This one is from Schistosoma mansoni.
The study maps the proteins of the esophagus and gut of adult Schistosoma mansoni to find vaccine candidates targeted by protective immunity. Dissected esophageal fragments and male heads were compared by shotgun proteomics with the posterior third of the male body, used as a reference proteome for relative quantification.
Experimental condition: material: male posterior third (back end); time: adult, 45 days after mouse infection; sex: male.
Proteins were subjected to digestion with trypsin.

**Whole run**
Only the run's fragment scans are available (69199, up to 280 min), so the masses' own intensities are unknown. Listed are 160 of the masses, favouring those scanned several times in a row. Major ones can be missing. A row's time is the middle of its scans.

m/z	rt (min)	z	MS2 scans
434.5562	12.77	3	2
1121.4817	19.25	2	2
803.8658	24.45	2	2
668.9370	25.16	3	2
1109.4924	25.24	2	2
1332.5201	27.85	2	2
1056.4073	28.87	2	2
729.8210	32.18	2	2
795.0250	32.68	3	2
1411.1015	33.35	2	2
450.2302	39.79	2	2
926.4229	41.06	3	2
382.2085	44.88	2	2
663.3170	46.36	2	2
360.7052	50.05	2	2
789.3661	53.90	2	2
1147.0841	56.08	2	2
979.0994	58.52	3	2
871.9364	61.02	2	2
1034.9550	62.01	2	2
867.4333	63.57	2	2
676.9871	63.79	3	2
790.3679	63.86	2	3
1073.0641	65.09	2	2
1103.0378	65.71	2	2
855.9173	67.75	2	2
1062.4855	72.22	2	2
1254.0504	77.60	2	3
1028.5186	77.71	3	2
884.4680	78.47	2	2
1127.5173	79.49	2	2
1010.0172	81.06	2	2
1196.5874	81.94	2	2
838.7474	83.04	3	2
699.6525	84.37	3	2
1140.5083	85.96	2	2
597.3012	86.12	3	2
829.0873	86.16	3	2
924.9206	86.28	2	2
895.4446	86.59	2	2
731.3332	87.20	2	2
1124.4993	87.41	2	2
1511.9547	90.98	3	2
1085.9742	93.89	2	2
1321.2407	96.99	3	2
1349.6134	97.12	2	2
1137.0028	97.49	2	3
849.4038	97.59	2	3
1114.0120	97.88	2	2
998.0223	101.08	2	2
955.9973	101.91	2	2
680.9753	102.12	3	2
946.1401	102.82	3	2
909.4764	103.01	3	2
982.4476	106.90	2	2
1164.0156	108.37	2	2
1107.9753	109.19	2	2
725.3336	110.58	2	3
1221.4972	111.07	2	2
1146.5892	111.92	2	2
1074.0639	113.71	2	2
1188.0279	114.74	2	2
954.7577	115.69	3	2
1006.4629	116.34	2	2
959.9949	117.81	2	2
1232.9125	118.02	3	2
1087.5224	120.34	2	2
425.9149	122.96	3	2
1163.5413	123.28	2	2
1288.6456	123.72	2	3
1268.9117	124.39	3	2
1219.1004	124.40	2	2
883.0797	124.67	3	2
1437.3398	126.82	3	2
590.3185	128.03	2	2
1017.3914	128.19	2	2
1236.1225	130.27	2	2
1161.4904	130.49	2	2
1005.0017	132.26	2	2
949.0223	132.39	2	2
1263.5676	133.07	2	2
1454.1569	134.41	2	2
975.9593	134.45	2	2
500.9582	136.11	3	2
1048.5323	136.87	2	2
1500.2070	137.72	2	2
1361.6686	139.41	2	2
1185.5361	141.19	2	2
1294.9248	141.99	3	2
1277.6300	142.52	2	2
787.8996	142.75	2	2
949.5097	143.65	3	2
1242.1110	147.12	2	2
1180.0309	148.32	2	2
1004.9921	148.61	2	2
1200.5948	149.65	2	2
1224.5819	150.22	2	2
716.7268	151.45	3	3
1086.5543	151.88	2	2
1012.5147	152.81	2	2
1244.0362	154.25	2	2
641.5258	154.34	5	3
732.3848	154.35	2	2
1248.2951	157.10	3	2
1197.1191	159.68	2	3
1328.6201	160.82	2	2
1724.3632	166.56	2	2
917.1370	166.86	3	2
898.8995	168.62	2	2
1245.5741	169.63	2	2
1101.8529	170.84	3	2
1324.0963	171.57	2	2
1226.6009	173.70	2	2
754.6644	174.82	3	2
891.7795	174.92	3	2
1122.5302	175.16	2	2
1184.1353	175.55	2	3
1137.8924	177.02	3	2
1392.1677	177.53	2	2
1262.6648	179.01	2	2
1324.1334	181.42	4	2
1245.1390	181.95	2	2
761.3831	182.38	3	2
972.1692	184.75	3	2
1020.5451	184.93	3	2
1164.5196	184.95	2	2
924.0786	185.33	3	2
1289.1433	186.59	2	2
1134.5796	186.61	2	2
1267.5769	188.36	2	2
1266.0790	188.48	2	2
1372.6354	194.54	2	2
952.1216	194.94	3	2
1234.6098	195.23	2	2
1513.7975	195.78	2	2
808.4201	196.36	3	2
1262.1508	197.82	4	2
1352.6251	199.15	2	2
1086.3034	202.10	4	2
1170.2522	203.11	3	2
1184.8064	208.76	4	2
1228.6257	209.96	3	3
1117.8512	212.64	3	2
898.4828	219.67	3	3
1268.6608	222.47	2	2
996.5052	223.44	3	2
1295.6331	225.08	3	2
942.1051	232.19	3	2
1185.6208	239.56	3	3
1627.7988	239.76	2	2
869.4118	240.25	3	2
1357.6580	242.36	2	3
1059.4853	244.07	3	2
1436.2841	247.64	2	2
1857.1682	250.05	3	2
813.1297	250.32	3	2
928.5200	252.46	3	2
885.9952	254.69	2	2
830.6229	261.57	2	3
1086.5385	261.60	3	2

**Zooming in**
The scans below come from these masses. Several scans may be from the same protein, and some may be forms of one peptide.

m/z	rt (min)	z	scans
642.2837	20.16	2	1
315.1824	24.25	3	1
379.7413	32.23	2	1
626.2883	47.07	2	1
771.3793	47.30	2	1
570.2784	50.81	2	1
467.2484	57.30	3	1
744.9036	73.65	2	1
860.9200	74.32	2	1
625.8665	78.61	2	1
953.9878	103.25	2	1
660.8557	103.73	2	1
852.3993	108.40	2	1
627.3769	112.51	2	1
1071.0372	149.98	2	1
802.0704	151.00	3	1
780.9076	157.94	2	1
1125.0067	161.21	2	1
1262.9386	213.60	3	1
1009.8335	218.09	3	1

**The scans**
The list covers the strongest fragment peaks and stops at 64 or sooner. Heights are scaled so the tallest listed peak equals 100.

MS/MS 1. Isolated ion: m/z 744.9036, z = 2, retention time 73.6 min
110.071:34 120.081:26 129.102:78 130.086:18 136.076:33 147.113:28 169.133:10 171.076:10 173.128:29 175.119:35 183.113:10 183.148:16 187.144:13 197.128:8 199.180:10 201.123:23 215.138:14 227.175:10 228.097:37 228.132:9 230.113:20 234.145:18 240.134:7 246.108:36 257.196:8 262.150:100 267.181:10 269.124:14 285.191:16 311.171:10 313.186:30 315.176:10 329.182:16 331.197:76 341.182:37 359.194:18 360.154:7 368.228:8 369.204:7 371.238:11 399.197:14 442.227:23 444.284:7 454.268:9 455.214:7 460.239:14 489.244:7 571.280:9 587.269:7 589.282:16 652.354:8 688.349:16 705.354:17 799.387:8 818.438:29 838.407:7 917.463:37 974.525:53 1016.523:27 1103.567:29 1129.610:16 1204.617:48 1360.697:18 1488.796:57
Fragment annotation: 175.119: y1 | 262.150: y2 | 705.354: y6 | 818.438: y7 | 974.525: y9 | 1103.567: y10 | 1204.617: y11 | 1360.697: y13 | 285.191: b3 | 360.154: y3-NH3 | 267.181: b3-H2O | 368.228: b4-H2O | 257.196: a3 | 1488.796: precursor | 311.171: internal LNT-H2O | 329.182: internal LNT
Possible identities:
- KGVTEGVLNTLDSR [0.99]
Probably mixed in: SGTILVTQVEEPSK/2 at m/z 744.40, with 147.113: y1 | 234.145: y2 | 246.108: b3 | 331.197: y3 | 359.194: b4 | 460.239: y4 | 589.282: y5 | 688.349: y6 | 917.463: y8 | 1016.523: y9 | 1129.610: y10

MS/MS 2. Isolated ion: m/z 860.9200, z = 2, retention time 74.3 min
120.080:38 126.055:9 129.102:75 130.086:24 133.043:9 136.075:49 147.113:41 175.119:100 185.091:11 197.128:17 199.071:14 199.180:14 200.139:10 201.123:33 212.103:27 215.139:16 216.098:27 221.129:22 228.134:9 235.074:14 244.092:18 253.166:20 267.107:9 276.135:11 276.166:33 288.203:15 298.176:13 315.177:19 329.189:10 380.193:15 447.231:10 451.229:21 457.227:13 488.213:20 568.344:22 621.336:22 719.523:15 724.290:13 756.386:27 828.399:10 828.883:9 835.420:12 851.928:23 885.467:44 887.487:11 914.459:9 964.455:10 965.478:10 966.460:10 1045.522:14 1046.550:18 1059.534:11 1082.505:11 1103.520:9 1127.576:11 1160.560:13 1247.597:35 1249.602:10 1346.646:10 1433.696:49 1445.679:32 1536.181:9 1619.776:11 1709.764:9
Fragment annotation: 175.119: y1 | 1045.522: y9 | 1160.560: y10 | 1445.679: y13 | 276.135: b2 | 851.928: precursor-H2O^2+ | 120.080: imm. F
Possible identities:
- QFLGDDPQKSPDFAR [0.90]

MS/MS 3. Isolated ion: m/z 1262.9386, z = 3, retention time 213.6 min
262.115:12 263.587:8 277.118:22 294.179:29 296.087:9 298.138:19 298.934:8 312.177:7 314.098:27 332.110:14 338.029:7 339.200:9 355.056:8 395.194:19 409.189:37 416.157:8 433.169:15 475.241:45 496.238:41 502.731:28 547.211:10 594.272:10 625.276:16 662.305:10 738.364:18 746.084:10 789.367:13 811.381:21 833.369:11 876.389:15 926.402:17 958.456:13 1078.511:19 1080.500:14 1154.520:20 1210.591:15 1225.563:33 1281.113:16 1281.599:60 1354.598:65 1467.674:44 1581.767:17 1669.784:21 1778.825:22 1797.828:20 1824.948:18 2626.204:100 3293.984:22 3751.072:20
Fragment annotation: 312.177: y2 | 475.241: y3 | 789.367: y6 | 876.389: y7 | 1078.511: y9 | 1225.563: y10 | 1354.598: y11 | 1467.674: y12 | 958.456: b9 | 1778.825: y15-NH3 | 496.238: b5-NH3 | 1797.828: b32-H2O^2+ | 416.157: internal DYH
Possible identities:
- ALAEQAM[+15.9949]INFLNSETDQVQSLLEFTTSQADYHR [0.90]

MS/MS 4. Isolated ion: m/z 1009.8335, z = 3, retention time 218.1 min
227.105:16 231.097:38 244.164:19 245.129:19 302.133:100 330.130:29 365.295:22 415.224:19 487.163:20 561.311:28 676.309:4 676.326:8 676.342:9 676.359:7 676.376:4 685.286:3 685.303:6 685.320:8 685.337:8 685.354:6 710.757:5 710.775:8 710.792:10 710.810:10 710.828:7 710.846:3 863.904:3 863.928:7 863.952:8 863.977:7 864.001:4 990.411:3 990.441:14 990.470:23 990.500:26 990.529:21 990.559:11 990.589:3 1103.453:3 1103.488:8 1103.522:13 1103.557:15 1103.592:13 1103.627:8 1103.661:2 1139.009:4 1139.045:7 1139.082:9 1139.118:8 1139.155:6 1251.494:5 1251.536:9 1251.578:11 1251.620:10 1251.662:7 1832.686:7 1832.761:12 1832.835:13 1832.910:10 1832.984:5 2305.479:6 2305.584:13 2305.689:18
Fragment annotation: 561.311: y4 | 676.342: y5 | 990.500: y8 | 1103.592: y9 | 231.097: b2 | 302.133: b3 | 415.224: b4 | 330.130: internal DVD
Possible identities:
- TEAIFTDVDTSVGEAQIM[+15.9949]LSNIDSWLR [0.90]

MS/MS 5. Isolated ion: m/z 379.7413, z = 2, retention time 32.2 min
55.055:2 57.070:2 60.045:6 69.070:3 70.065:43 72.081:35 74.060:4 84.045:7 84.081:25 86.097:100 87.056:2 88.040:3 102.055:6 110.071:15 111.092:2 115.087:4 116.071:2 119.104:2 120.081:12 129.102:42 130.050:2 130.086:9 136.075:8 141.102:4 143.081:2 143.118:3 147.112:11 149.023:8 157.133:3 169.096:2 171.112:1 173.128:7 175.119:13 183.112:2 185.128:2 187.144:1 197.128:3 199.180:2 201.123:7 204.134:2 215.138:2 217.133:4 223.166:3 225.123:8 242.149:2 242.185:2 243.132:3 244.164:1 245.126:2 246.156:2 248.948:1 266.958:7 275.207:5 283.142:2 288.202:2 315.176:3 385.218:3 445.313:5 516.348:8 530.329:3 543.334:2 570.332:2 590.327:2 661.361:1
Fragment annotation: 147.112: y1 | 275.207: y2 | 445.313: y4 | 516.348: y5 | 130.050: b1 | 243.132: b2 | 129.102: y1-H2O | 130.086: y1-NH3 | 225.123: b2-H2O | 102.055: a1 | 215.138: a2 | 242.149: internal LAG | 60.045: imm. S | 84.081: imm. K-NH3 | 86.097: imm. L/I
Possible identities:
- [+42.0106]-SLAGLKK [0.99]

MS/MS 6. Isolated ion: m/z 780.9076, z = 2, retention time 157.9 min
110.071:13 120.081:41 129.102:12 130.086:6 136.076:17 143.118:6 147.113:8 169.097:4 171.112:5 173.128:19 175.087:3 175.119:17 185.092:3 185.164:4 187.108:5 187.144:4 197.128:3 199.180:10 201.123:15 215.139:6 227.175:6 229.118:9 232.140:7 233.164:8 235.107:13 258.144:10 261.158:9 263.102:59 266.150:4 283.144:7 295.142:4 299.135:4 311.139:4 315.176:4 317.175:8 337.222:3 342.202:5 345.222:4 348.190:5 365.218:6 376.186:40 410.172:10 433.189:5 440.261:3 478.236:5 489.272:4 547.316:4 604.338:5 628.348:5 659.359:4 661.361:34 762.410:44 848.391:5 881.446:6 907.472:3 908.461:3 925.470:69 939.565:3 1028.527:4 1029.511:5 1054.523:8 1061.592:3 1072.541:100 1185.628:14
Fragment annotation: 175.119: y1 | 232.140: y2 | 345.222: y3 | 547.316: y5 | 604.338: y6 | 661.361: y7 | 762.410: y8 | 925.470: y9 | 1072.541: y10 | 1185.628: y11 | 263.102: b2 | 376.186: b3 | 489.272: b4 | 907.472: y9-H2O | 1054.523: y10-H2O | 235.107: a2 | 348.190: a3 | 143.118: internal IG-CO | 171.112: internal IG | 187.144: internal TI-CO | 197.128: internal TI-H2O | 199.180: internal LI-CO | 201.123: internal DL-CO | 215.139: internal TI | 227.175: internal LI | 229.118: internal DL | 233.164: internal IF-CO | 261.158: internal IF | 283.144: internal FY-CO | 311.139: internal FY | 342.202: internal DLI | 120.081: imm. F | 136.076: imm. Y
Possible identities:
- FDLIFYTGGTTIGR [0.99]

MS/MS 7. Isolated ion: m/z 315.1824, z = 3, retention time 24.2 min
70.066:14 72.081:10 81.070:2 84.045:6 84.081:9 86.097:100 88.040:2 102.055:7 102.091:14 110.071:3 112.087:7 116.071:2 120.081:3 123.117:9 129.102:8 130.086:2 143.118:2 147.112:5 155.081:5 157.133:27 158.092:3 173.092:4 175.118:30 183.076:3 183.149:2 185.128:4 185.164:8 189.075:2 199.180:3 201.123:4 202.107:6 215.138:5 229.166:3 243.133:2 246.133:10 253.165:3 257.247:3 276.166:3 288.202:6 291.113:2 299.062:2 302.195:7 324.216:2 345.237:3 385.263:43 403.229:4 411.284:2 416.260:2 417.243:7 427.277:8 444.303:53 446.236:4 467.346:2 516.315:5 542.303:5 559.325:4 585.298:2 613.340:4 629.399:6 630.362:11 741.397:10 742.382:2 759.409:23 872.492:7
Fragment annotation: 175.118: y1 | 444.303: y3 | 559.325: y4 | 630.362: y5 | 759.409: y6 | 872.492: y7 | 185.128: b2 | 158.092: y1-NH3 | 427.277: y3-NH3 | 542.303: y4-NH3 | 613.340: y5-NH3 | 741.397: y6-H2O | 742.382: y6-NH3 | 157.133: a2 | 215.138: internal LE-CO | 243.133: internal LE | 84.045: imm. E-H2O | 86.097: imm. L/I | 88.040: imm. D | 102.055: imm. E | 112.087: imm. R-NH3
Possible identities:
- ALEADLRR [0.55]
- LAEADRLR [0.40]
More than one sequence is compatible with the scan.

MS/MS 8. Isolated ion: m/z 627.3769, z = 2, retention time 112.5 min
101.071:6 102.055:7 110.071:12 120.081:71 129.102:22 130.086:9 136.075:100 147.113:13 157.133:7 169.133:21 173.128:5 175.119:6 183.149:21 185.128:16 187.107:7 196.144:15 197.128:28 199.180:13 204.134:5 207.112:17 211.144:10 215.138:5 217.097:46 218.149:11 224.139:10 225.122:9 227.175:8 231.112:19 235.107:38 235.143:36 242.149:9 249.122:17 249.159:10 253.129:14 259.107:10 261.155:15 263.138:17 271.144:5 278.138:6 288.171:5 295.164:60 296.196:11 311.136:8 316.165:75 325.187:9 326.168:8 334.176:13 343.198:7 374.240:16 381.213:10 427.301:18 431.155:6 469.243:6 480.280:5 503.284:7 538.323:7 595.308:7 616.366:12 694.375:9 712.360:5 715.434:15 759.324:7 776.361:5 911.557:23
Fragment annotation: 147.113: y1 | 204.134: y2 | 261.155: y3 | 374.240: y4 | 503.284: y5 | 616.366: y6 | 715.434: y7 | 911.557: y9 | 242.149: b2 | 343.198: b3 | 129.102: y1-H2O | 130.086: y1-NH3 | 187.107: y2-NH3 | 224.139: b2-H2O | 225.122: b2-NH3 | 325.187: b3-H2O | 326.168: b3-NH3 | 101.071: a1 | 102.055: imm. E
Possible identities:
- QLTPVVLELGGK [0.99]

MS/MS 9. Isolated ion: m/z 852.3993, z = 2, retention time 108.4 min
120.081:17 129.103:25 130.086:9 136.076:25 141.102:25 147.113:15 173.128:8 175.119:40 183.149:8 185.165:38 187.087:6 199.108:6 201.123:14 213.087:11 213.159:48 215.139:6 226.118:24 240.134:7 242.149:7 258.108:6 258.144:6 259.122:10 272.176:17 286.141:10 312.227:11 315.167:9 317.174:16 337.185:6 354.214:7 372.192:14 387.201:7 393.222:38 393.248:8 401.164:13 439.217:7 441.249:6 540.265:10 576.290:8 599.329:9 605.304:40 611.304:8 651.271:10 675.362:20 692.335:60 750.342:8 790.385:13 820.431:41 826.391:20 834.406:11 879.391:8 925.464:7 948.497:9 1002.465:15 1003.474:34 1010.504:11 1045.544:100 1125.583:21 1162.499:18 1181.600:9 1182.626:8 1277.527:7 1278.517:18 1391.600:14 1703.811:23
Fragment annotation: 175.119: y1 | 393.222: y3 | 605.304: y5 | 692.335: y6 | 820.431: y7 | 948.497: y8 | 1045.544: y9 | 372.192: b3 | 1703.811: precursor | 286.141: internal LGD | 354.214: internal PQK | 401.164: internal LGDD | 120.081: imm. F
Possible identities:
- [-17.0265]-QFLGDDPQKSPDFAR [0.90]

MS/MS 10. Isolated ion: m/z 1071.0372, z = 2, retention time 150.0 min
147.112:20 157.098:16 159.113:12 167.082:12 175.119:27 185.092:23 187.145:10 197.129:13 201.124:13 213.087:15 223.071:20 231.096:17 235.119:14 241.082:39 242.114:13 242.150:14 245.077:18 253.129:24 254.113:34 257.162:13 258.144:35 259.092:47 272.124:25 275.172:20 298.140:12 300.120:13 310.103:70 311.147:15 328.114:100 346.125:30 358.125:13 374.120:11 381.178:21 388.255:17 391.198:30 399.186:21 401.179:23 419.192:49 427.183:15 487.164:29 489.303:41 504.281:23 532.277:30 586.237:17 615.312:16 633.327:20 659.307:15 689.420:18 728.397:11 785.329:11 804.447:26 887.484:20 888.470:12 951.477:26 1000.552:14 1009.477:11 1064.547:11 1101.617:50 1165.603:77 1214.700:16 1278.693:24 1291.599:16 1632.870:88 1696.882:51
Fragment annotation: 147.112: y1 | 275.172: y2 | 388.255: y3 | 489.303: y4 | 689.420: y6 | 804.447: y7 | 951.477: y8 | 1165.603: y10 | 1278.693: y11 | 1696.882: y15 | 259.092: b2 | 346.125: b3 | 257.162: y2-H2O | 258.144: y2-NH3 | 887.484: y8-CH4SO | 1101.617: y10-CH4SO | 1214.700: y11-CH4SO | 241.082: b2-H2O | 328.114: b3-H2O | 427.183: b4-H2O | 231.096: a2 | 254.113: internal PSS-H2O | 272.124: internal PSS | 419.192: internal PSSF | 532.277: internal PSSFI | 633.327: internal PSSFIT
Possible identities:
- EESVPSSFITLM[+15.9949]DTVTIQK [0.99]

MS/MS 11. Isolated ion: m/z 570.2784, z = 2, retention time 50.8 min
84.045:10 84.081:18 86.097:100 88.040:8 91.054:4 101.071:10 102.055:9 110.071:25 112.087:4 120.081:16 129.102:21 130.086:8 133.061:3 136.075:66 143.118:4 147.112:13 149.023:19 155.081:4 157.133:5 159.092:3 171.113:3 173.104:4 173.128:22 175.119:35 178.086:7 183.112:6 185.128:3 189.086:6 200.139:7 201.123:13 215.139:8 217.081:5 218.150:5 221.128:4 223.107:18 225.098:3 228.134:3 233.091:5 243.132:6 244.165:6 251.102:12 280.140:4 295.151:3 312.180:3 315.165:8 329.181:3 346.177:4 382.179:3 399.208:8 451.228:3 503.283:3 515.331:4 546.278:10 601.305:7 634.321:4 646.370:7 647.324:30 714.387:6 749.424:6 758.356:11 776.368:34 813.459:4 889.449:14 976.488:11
Fragment annotation: 175.119: y1 | 312.180: y2 | 399.208: y3 | 546.278: y4 | 647.324: y5 | 776.368: y6 | 889.449: y7 | 976.488: y8 | 251.102: b2 | 295.151: y2-NH3 | 382.179: y3-NH3 | 315.165: y5-H2O^2+ | 758.356: y6-H2O | 233.091: b2-H2O | 346.177: b3-H2O | 223.107: a2 | 173.128: internal SI-CO | 183.112: internal SI-H2O | 201.123: internal SI | 215.139: internal IE-CO | 225.098: internal SH | 243.132: internal IE | 84.045: imm. E-H2O | 86.097: imm. L/I | 102.055: imm. E | 110.071: imm. H | 112.087: imm. R-NH3 | 120.081: imm. F | 136.075: imm. Y
Possible identities:
- YSIETFSHR [0.99]

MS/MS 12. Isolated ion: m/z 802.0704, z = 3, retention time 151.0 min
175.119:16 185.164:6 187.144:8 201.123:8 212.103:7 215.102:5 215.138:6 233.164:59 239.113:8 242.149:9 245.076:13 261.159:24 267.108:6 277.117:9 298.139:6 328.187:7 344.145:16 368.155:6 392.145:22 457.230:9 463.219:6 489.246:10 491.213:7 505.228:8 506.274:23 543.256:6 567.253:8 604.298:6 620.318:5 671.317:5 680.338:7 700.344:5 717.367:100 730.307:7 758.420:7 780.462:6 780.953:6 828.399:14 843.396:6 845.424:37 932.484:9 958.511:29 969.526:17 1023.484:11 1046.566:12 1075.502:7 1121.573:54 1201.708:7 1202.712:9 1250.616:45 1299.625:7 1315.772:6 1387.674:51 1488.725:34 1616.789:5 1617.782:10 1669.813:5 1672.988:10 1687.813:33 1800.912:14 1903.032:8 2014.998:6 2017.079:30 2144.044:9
Fragment annotation: 175.119: y1 | 506.274: y4 | 620.318: y5 | 845.424: y7 | 958.511: y8 | 1121.573: y9 | 1250.616: y10 | 1387.674: y11 | 1488.725: y12 | 1616.789: y13 | 1800.912: y15 | 2014.998: y17 | 2144.044: y18 | 261.159: b2 | 505.228: b4 | 604.298: b5 | 1687.813: b14 | 489.246: y4-NH3 | 700.344: y6-NH3 | 828.399: y7-NH3 | 1669.813: b14-H2O | 233.164: a2 | 212.103: internal PN | 215.102: internal DV | 239.113: internal TH | 242.149: internal LQ | 245.076: internal ED | 267.108: internal HE | 277.117: internal FE | 328.187: internal DVI | 344.145: internal EDV | 368.155: internal THE | 392.145: internal FED | 457.230: internal EDVI | 491.213: internal FEDV | 543.256: internal HEYL | 1617.782: y13 iso1
Possible identities:
- LFEDVIAQTHEYLQPNPAYR [0.99]

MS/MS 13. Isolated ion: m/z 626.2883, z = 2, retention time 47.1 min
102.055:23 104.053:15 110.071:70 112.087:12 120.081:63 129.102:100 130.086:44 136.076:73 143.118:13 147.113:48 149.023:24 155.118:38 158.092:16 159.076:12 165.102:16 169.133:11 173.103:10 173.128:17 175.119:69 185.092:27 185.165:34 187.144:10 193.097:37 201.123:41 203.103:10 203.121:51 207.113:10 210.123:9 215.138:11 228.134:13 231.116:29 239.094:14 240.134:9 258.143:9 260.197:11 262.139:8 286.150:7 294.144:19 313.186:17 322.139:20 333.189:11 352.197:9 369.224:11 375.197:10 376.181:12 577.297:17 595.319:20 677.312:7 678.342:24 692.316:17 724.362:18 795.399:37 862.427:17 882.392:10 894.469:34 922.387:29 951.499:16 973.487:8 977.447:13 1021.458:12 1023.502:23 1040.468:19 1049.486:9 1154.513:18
Fragment annotation: 147.113: y1 | 262.139: y2 | 376.181: y3 | 677.312: y6 | 922.387: y9 | 1021.458: y10 | 231.116: b2 | 129.102: y1-H2O | 130.086: y1-NH3 | 203.121: a2 | 104.053: imm. M
Possible identities:
- VMVGGMSDVNDK [0.99]

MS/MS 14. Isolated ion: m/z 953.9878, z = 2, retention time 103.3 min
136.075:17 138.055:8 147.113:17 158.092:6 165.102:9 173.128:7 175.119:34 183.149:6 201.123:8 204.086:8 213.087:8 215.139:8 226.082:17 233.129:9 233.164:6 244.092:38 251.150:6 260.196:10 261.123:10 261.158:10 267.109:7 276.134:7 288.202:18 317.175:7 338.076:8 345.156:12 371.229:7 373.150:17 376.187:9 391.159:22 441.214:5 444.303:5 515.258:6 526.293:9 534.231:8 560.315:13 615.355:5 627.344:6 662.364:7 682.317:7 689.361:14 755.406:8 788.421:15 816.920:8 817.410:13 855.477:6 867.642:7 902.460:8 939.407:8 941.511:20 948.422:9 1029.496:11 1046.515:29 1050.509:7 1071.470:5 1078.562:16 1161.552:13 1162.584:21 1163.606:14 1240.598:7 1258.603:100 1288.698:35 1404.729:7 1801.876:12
Fragment annotation: 147.113: y1 | 260.196: y2 | 526.293: y4 | 627.344: y5 | 755.406: y6 | 941.511: y8 | 1078.562: y9 | 1288.698: y11 | 244.092: b2 | 391.159: b3 | 371.229: y3-H2O | 226.082: b2-H2O | 373.150: b3-H2O | 376.187: internal FLD | 662.364: internal PLHSVQ
Possible identities:
- ENFLDPLHSVQTHELK [0.99]

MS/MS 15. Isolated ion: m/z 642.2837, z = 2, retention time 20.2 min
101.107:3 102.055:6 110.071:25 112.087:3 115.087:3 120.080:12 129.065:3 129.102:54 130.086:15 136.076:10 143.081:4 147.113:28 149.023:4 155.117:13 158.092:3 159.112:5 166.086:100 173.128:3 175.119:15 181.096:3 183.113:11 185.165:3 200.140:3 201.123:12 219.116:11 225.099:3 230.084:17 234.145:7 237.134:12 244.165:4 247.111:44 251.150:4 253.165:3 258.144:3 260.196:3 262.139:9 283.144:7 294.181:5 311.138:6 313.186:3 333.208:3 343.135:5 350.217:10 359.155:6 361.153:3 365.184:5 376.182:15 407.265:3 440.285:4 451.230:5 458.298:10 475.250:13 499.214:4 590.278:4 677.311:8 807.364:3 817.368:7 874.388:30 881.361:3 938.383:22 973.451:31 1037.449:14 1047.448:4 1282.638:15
Relative to scan 13, this peptide measures about 31.99 Da heavier. Shared peaks include that scan's y1, y2, y3 and y6.
Fragment annotation: 147.113: y1 | 262.139: y2 | 376.182: y3 | 475.250: y4 | 590.278: y5 | 677.311: y6 | 881.361: y8 | 938.383: y9 | 1037.449: y10 | 247.111: b2 | 129.102: y1-H2O | 130.086: y1-NH3 | 359.155: y3-NH3 | 817.368: y8-CH4SO | 874.388: y9-CH4SO | 973.451: y10-CH4SO | 183.113: b2-CH4SO | 219.116: a2 | 361.153: internal M[+15.9949]VGG | 101.107: imm. K
Possible identities:
- VM[+15.9949]VGGM[+15.9949]SDVNDK [0.99]

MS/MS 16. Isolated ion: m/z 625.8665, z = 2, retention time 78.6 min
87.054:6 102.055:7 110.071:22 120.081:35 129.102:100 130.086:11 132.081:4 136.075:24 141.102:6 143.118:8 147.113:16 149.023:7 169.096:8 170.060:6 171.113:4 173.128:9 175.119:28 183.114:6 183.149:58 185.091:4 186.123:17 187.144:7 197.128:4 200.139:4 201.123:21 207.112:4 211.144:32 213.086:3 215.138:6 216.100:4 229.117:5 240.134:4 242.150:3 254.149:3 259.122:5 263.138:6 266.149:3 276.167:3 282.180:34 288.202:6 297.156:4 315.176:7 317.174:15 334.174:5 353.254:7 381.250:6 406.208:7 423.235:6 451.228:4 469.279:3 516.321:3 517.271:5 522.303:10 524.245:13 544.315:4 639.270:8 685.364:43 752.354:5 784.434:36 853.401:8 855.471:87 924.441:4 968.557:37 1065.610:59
Fragment annotation: 175.119: y1 | 276.167: y2 | 423.235: y3 | 522.303: y4 | 685.364: y5 | 784.434: y6 | 855.471: y7 | 968.557: y8 | 1065.610: y9 | 186.123: b2 | 406.208: y3-NH3 | 169.096: b2-NH3 | 266.149: b3-NH3 | 143.118: internal AV-CO | 171.113: internal AV | 183.149: internal PL-CO | 211.144: internal PL | 263.138: internal VY | 282.180: internal PLA | 334.174: internal AVY | 381.250: internal PLAV | 544.315: internal PLAVY | 120.081: imm. F | 136.075: imm. Y
Possible identities:
- GKPLAVYVFTR [0.99]

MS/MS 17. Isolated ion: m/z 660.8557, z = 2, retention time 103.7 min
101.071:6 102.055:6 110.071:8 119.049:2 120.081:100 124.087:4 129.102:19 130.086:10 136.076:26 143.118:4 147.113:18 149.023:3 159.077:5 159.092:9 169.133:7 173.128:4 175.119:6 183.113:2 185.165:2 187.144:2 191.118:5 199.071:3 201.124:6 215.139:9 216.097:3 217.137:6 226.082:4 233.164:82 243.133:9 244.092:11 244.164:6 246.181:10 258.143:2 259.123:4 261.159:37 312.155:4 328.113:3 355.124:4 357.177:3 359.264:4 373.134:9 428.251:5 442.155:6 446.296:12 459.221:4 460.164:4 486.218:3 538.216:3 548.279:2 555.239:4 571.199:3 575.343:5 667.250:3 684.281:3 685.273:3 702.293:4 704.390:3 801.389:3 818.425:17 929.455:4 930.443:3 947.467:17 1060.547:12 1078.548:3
Fragment annotation: 147.113: y1 | 246.181: y2 | 359.264: y3 | 446.296: y4 | 575.343: y5 | 704.390: y6 | 818.425: y7 | 947.467: y8 | 1060.547: y9 | 261.159: b2 | 129.102: y1-H2O | 130.086: y1-NH3 | 801.389: y7-NH3 | 929.455: y8-H2O | 930.443: y8-NH3 | 233.164: a2 | 173.128: internal SI-CO | 183.113: internal SI-H2O | 201.124: internal SI | 215.139: internal LE-CO | 216.097: internal EN-CO | 226.082: internal EN-H2O | 243.133: internal LE | 244.092: internal EN | 355.124: internal ENE-H2O | 357.177: internal LEN | 373.134: internal ENE | 460.164: internal NEES | 486.218: internal LENE | 102.055: imm. E | 120.081: imm. F
Possible identities:
- LFLENEESIVK [0.99]

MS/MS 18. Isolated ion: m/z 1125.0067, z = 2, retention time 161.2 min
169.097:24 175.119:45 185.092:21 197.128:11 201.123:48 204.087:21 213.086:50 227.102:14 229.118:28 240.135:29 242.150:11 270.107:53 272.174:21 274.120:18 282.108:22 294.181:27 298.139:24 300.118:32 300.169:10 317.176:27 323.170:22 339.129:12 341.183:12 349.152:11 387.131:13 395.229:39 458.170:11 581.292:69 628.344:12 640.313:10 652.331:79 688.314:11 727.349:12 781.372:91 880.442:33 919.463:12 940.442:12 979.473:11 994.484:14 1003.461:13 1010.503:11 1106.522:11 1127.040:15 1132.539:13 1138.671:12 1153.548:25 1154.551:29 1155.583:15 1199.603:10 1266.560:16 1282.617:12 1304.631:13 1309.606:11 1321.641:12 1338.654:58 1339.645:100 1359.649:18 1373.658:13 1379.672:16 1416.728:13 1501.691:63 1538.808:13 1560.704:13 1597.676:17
Fragment annotation: 294.181: y2 | 395.229: y3 | 581.292: y5 | 652.331: y6 | 781.372: y7 | 880.442: y8 | 1153.548: y10 | 1501.691: y13 | 229.118: b2 | 1597.676: b14 | 201.123: a2 | 270.107: internal GPD | 282.108: internal PDS-H2O | 300.118: internal PDS | 349.152: internal YGQ | 1154.551: y10 iso1
Possible identities:
- DLGPDSYYGQC[+57.0215]LVEAGETFK [0.99]

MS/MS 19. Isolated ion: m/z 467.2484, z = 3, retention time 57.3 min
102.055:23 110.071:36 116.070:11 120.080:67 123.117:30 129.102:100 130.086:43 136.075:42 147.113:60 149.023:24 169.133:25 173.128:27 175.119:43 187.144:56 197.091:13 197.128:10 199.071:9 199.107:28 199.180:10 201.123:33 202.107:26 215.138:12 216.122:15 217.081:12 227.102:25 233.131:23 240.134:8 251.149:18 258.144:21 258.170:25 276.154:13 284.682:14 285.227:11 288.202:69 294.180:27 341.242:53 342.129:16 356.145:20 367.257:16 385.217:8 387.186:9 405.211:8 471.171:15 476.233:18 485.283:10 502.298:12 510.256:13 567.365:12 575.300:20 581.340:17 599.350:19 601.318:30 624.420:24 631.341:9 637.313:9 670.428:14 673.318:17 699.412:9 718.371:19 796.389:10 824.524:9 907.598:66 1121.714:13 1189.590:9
Fragment annotation: 147.113: y1 | 276.154: y2 | 476.233: y4 | 575.300: y5 | 1189.590: y10 | 129.102: y1-H2O | 130.086: y1-NH3 | 258.144: y2-H2O | 387.186: y3-H2O | 102.055: imm. E
Possible identities:
- LPEDELKVAEEK [0.90]

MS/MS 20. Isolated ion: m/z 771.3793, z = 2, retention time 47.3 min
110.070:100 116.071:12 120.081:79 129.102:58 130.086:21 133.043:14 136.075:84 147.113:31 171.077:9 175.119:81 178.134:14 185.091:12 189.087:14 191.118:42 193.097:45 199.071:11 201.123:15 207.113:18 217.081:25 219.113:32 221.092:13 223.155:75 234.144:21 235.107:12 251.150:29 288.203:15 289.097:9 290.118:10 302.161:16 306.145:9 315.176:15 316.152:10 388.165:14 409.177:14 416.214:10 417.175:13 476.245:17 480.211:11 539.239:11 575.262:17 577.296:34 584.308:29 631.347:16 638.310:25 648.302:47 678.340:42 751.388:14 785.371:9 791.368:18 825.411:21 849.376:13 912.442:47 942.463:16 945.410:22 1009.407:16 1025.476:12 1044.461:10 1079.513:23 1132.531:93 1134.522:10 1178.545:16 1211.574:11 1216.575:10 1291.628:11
Fragment annotation: 147.113: y1 | 234.144: y2 | 631.347: y7 | 791.368: y8 | 1291.628: y12 | 251.150: b2 | 539.239: b4 | 638.310: b5 | 751.388: b6 | 1025.476: b9 | 129.102: y1-H2O | 130.086: y1-NH3 | 223.155: a2 | 388.165: internal C[+57.0215]QV | 110.070: imm. H | 133.043: imm. C(cam)
Possible identities:
- HIC[+57.0215]QVIC[+57.0215]GGPSVSK [0.99]
Probably mixed in: AFSEVC[+57.0215]SNPAAM[+15.9949]DK/2 at m/z 771.83, with 219.113: b2 | 306.145: b3 | 409.177: y3 | 480.211: y4 | 648.302: y6 | 849.376: y8 | 1009.407: y9

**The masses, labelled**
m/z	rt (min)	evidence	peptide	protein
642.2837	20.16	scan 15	VM[+15.9949]VGGM[+15.9949]SDVNDK	Aldehyde dehydrogenase (A0A3Q0KTF3)
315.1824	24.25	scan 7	ALEADLRR (uncertain)	Aldehyde dehydrogenase (A0A3Q0KTF3), if the peptide is right
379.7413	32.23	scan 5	[+42.0106]-SLAGLKK	Sh3-containing grb2-like protein 3 (Endophilin III) (A0A5K4ECE5)
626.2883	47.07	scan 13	VMVGGMSDVNDK	Aldehyde dehydrogenase (A0A3Q0KTF3)
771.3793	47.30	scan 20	HIC[+57.0215]QVIC[+57.0215]GGPSVSK	Aldehyde dehydrogenase (A0A3Q0KTF3)
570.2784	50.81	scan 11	YSIETFSHR	Aldehyde dehydrogenase (A0A3Q0KTF3)
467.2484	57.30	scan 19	LPEDELKVAEEK	Sh3-containing grb2-like protein 3 (Endophilin III) (A0A5K4ECE5)
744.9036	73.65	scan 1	KGVTEGVLNTLDSR	Aldehyde dehydrogenase (A0A3Q0KTF3)
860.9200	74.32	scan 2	QFLGDDPQKSPDFAR	Aldehyde dehydrogenase (A0A3Q0KTF3)
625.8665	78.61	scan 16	GKPLAVYVFTR	Aldehyde dehydrogenase (A0A3Q0KTF3)
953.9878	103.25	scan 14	ENFLDPLHSVQTHELK	Sh3-containing grb2-like protein 3 (Endophilin III) (A0A5K4ECE5)
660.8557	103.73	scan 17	LFLENEESIVK	Aldehyde dehydrogenase (A0A3Q0KTF3)
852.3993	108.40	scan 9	[-17.0265]-QFLGDDPQKSPDFAR	Aldehyde dehydrogenase (A0A3Q0KTF3)
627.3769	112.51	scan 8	QLTPVVLELGGK	Aldehyde dehydrogenase (A0A3Q0KTF3)
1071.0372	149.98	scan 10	EESVPSSFITLM[+15.9949]DTVTIQK	Aldehyde dehydrogenase (A0A3Q0KTF3)
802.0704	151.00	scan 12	LFEDVIAQTHEYLQPNPAYR	Sh3-containing grb2-like protein 3 (Endophilin III) (A0A5K4ECE5)
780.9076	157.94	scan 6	FDLIFYTGGTTIGR	Aldehyde dehydrogenase (A0A3Q0KTF3)
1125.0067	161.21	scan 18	DLGPDSYYGQC[+57.0215]LVEAGETFK	Sh3-containing grb2-like protein 3 (Endophilin III) (A0A5K4ECE5)
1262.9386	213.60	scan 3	ALAEQAM[+15.9949]INFLNSETDQVQSLLEFTTSQADYHR	Sh3-containing grb2-like protein 3 (Endophilin III) (A0A5K4ECE5)
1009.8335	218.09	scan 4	TEAIFTDVDTSVGEAQIM[+15.9949]LSNIDSWLR	Aldehyde dehydrogenase (A0A3Q0KTF3)

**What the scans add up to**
- Scans 1, 2, 4, 6, 8, 9, 10, 11, 13, 15, 16, 17 and 20: 11 peptides of Aldehyde dehydrogenase (A0A3Q0KTF3). These scans cover residues 14-27, 37-47, 58-103, 162-175, 183-196, 205-216, 272-286, 307-318, 363-373 and 421-429 of its 473 residues. Scan 7 may belong here too.
- Scans 3, 5, 12, 14, 18 and 19: 6 peptides of Sh3-containing grb2-like protein 3 (Endophilin III) (A0A5K4ECE5). These scans cover residues 21-27, 65-84, 122-141, 156-171, 203-214 and 220-252 of its 375 residues.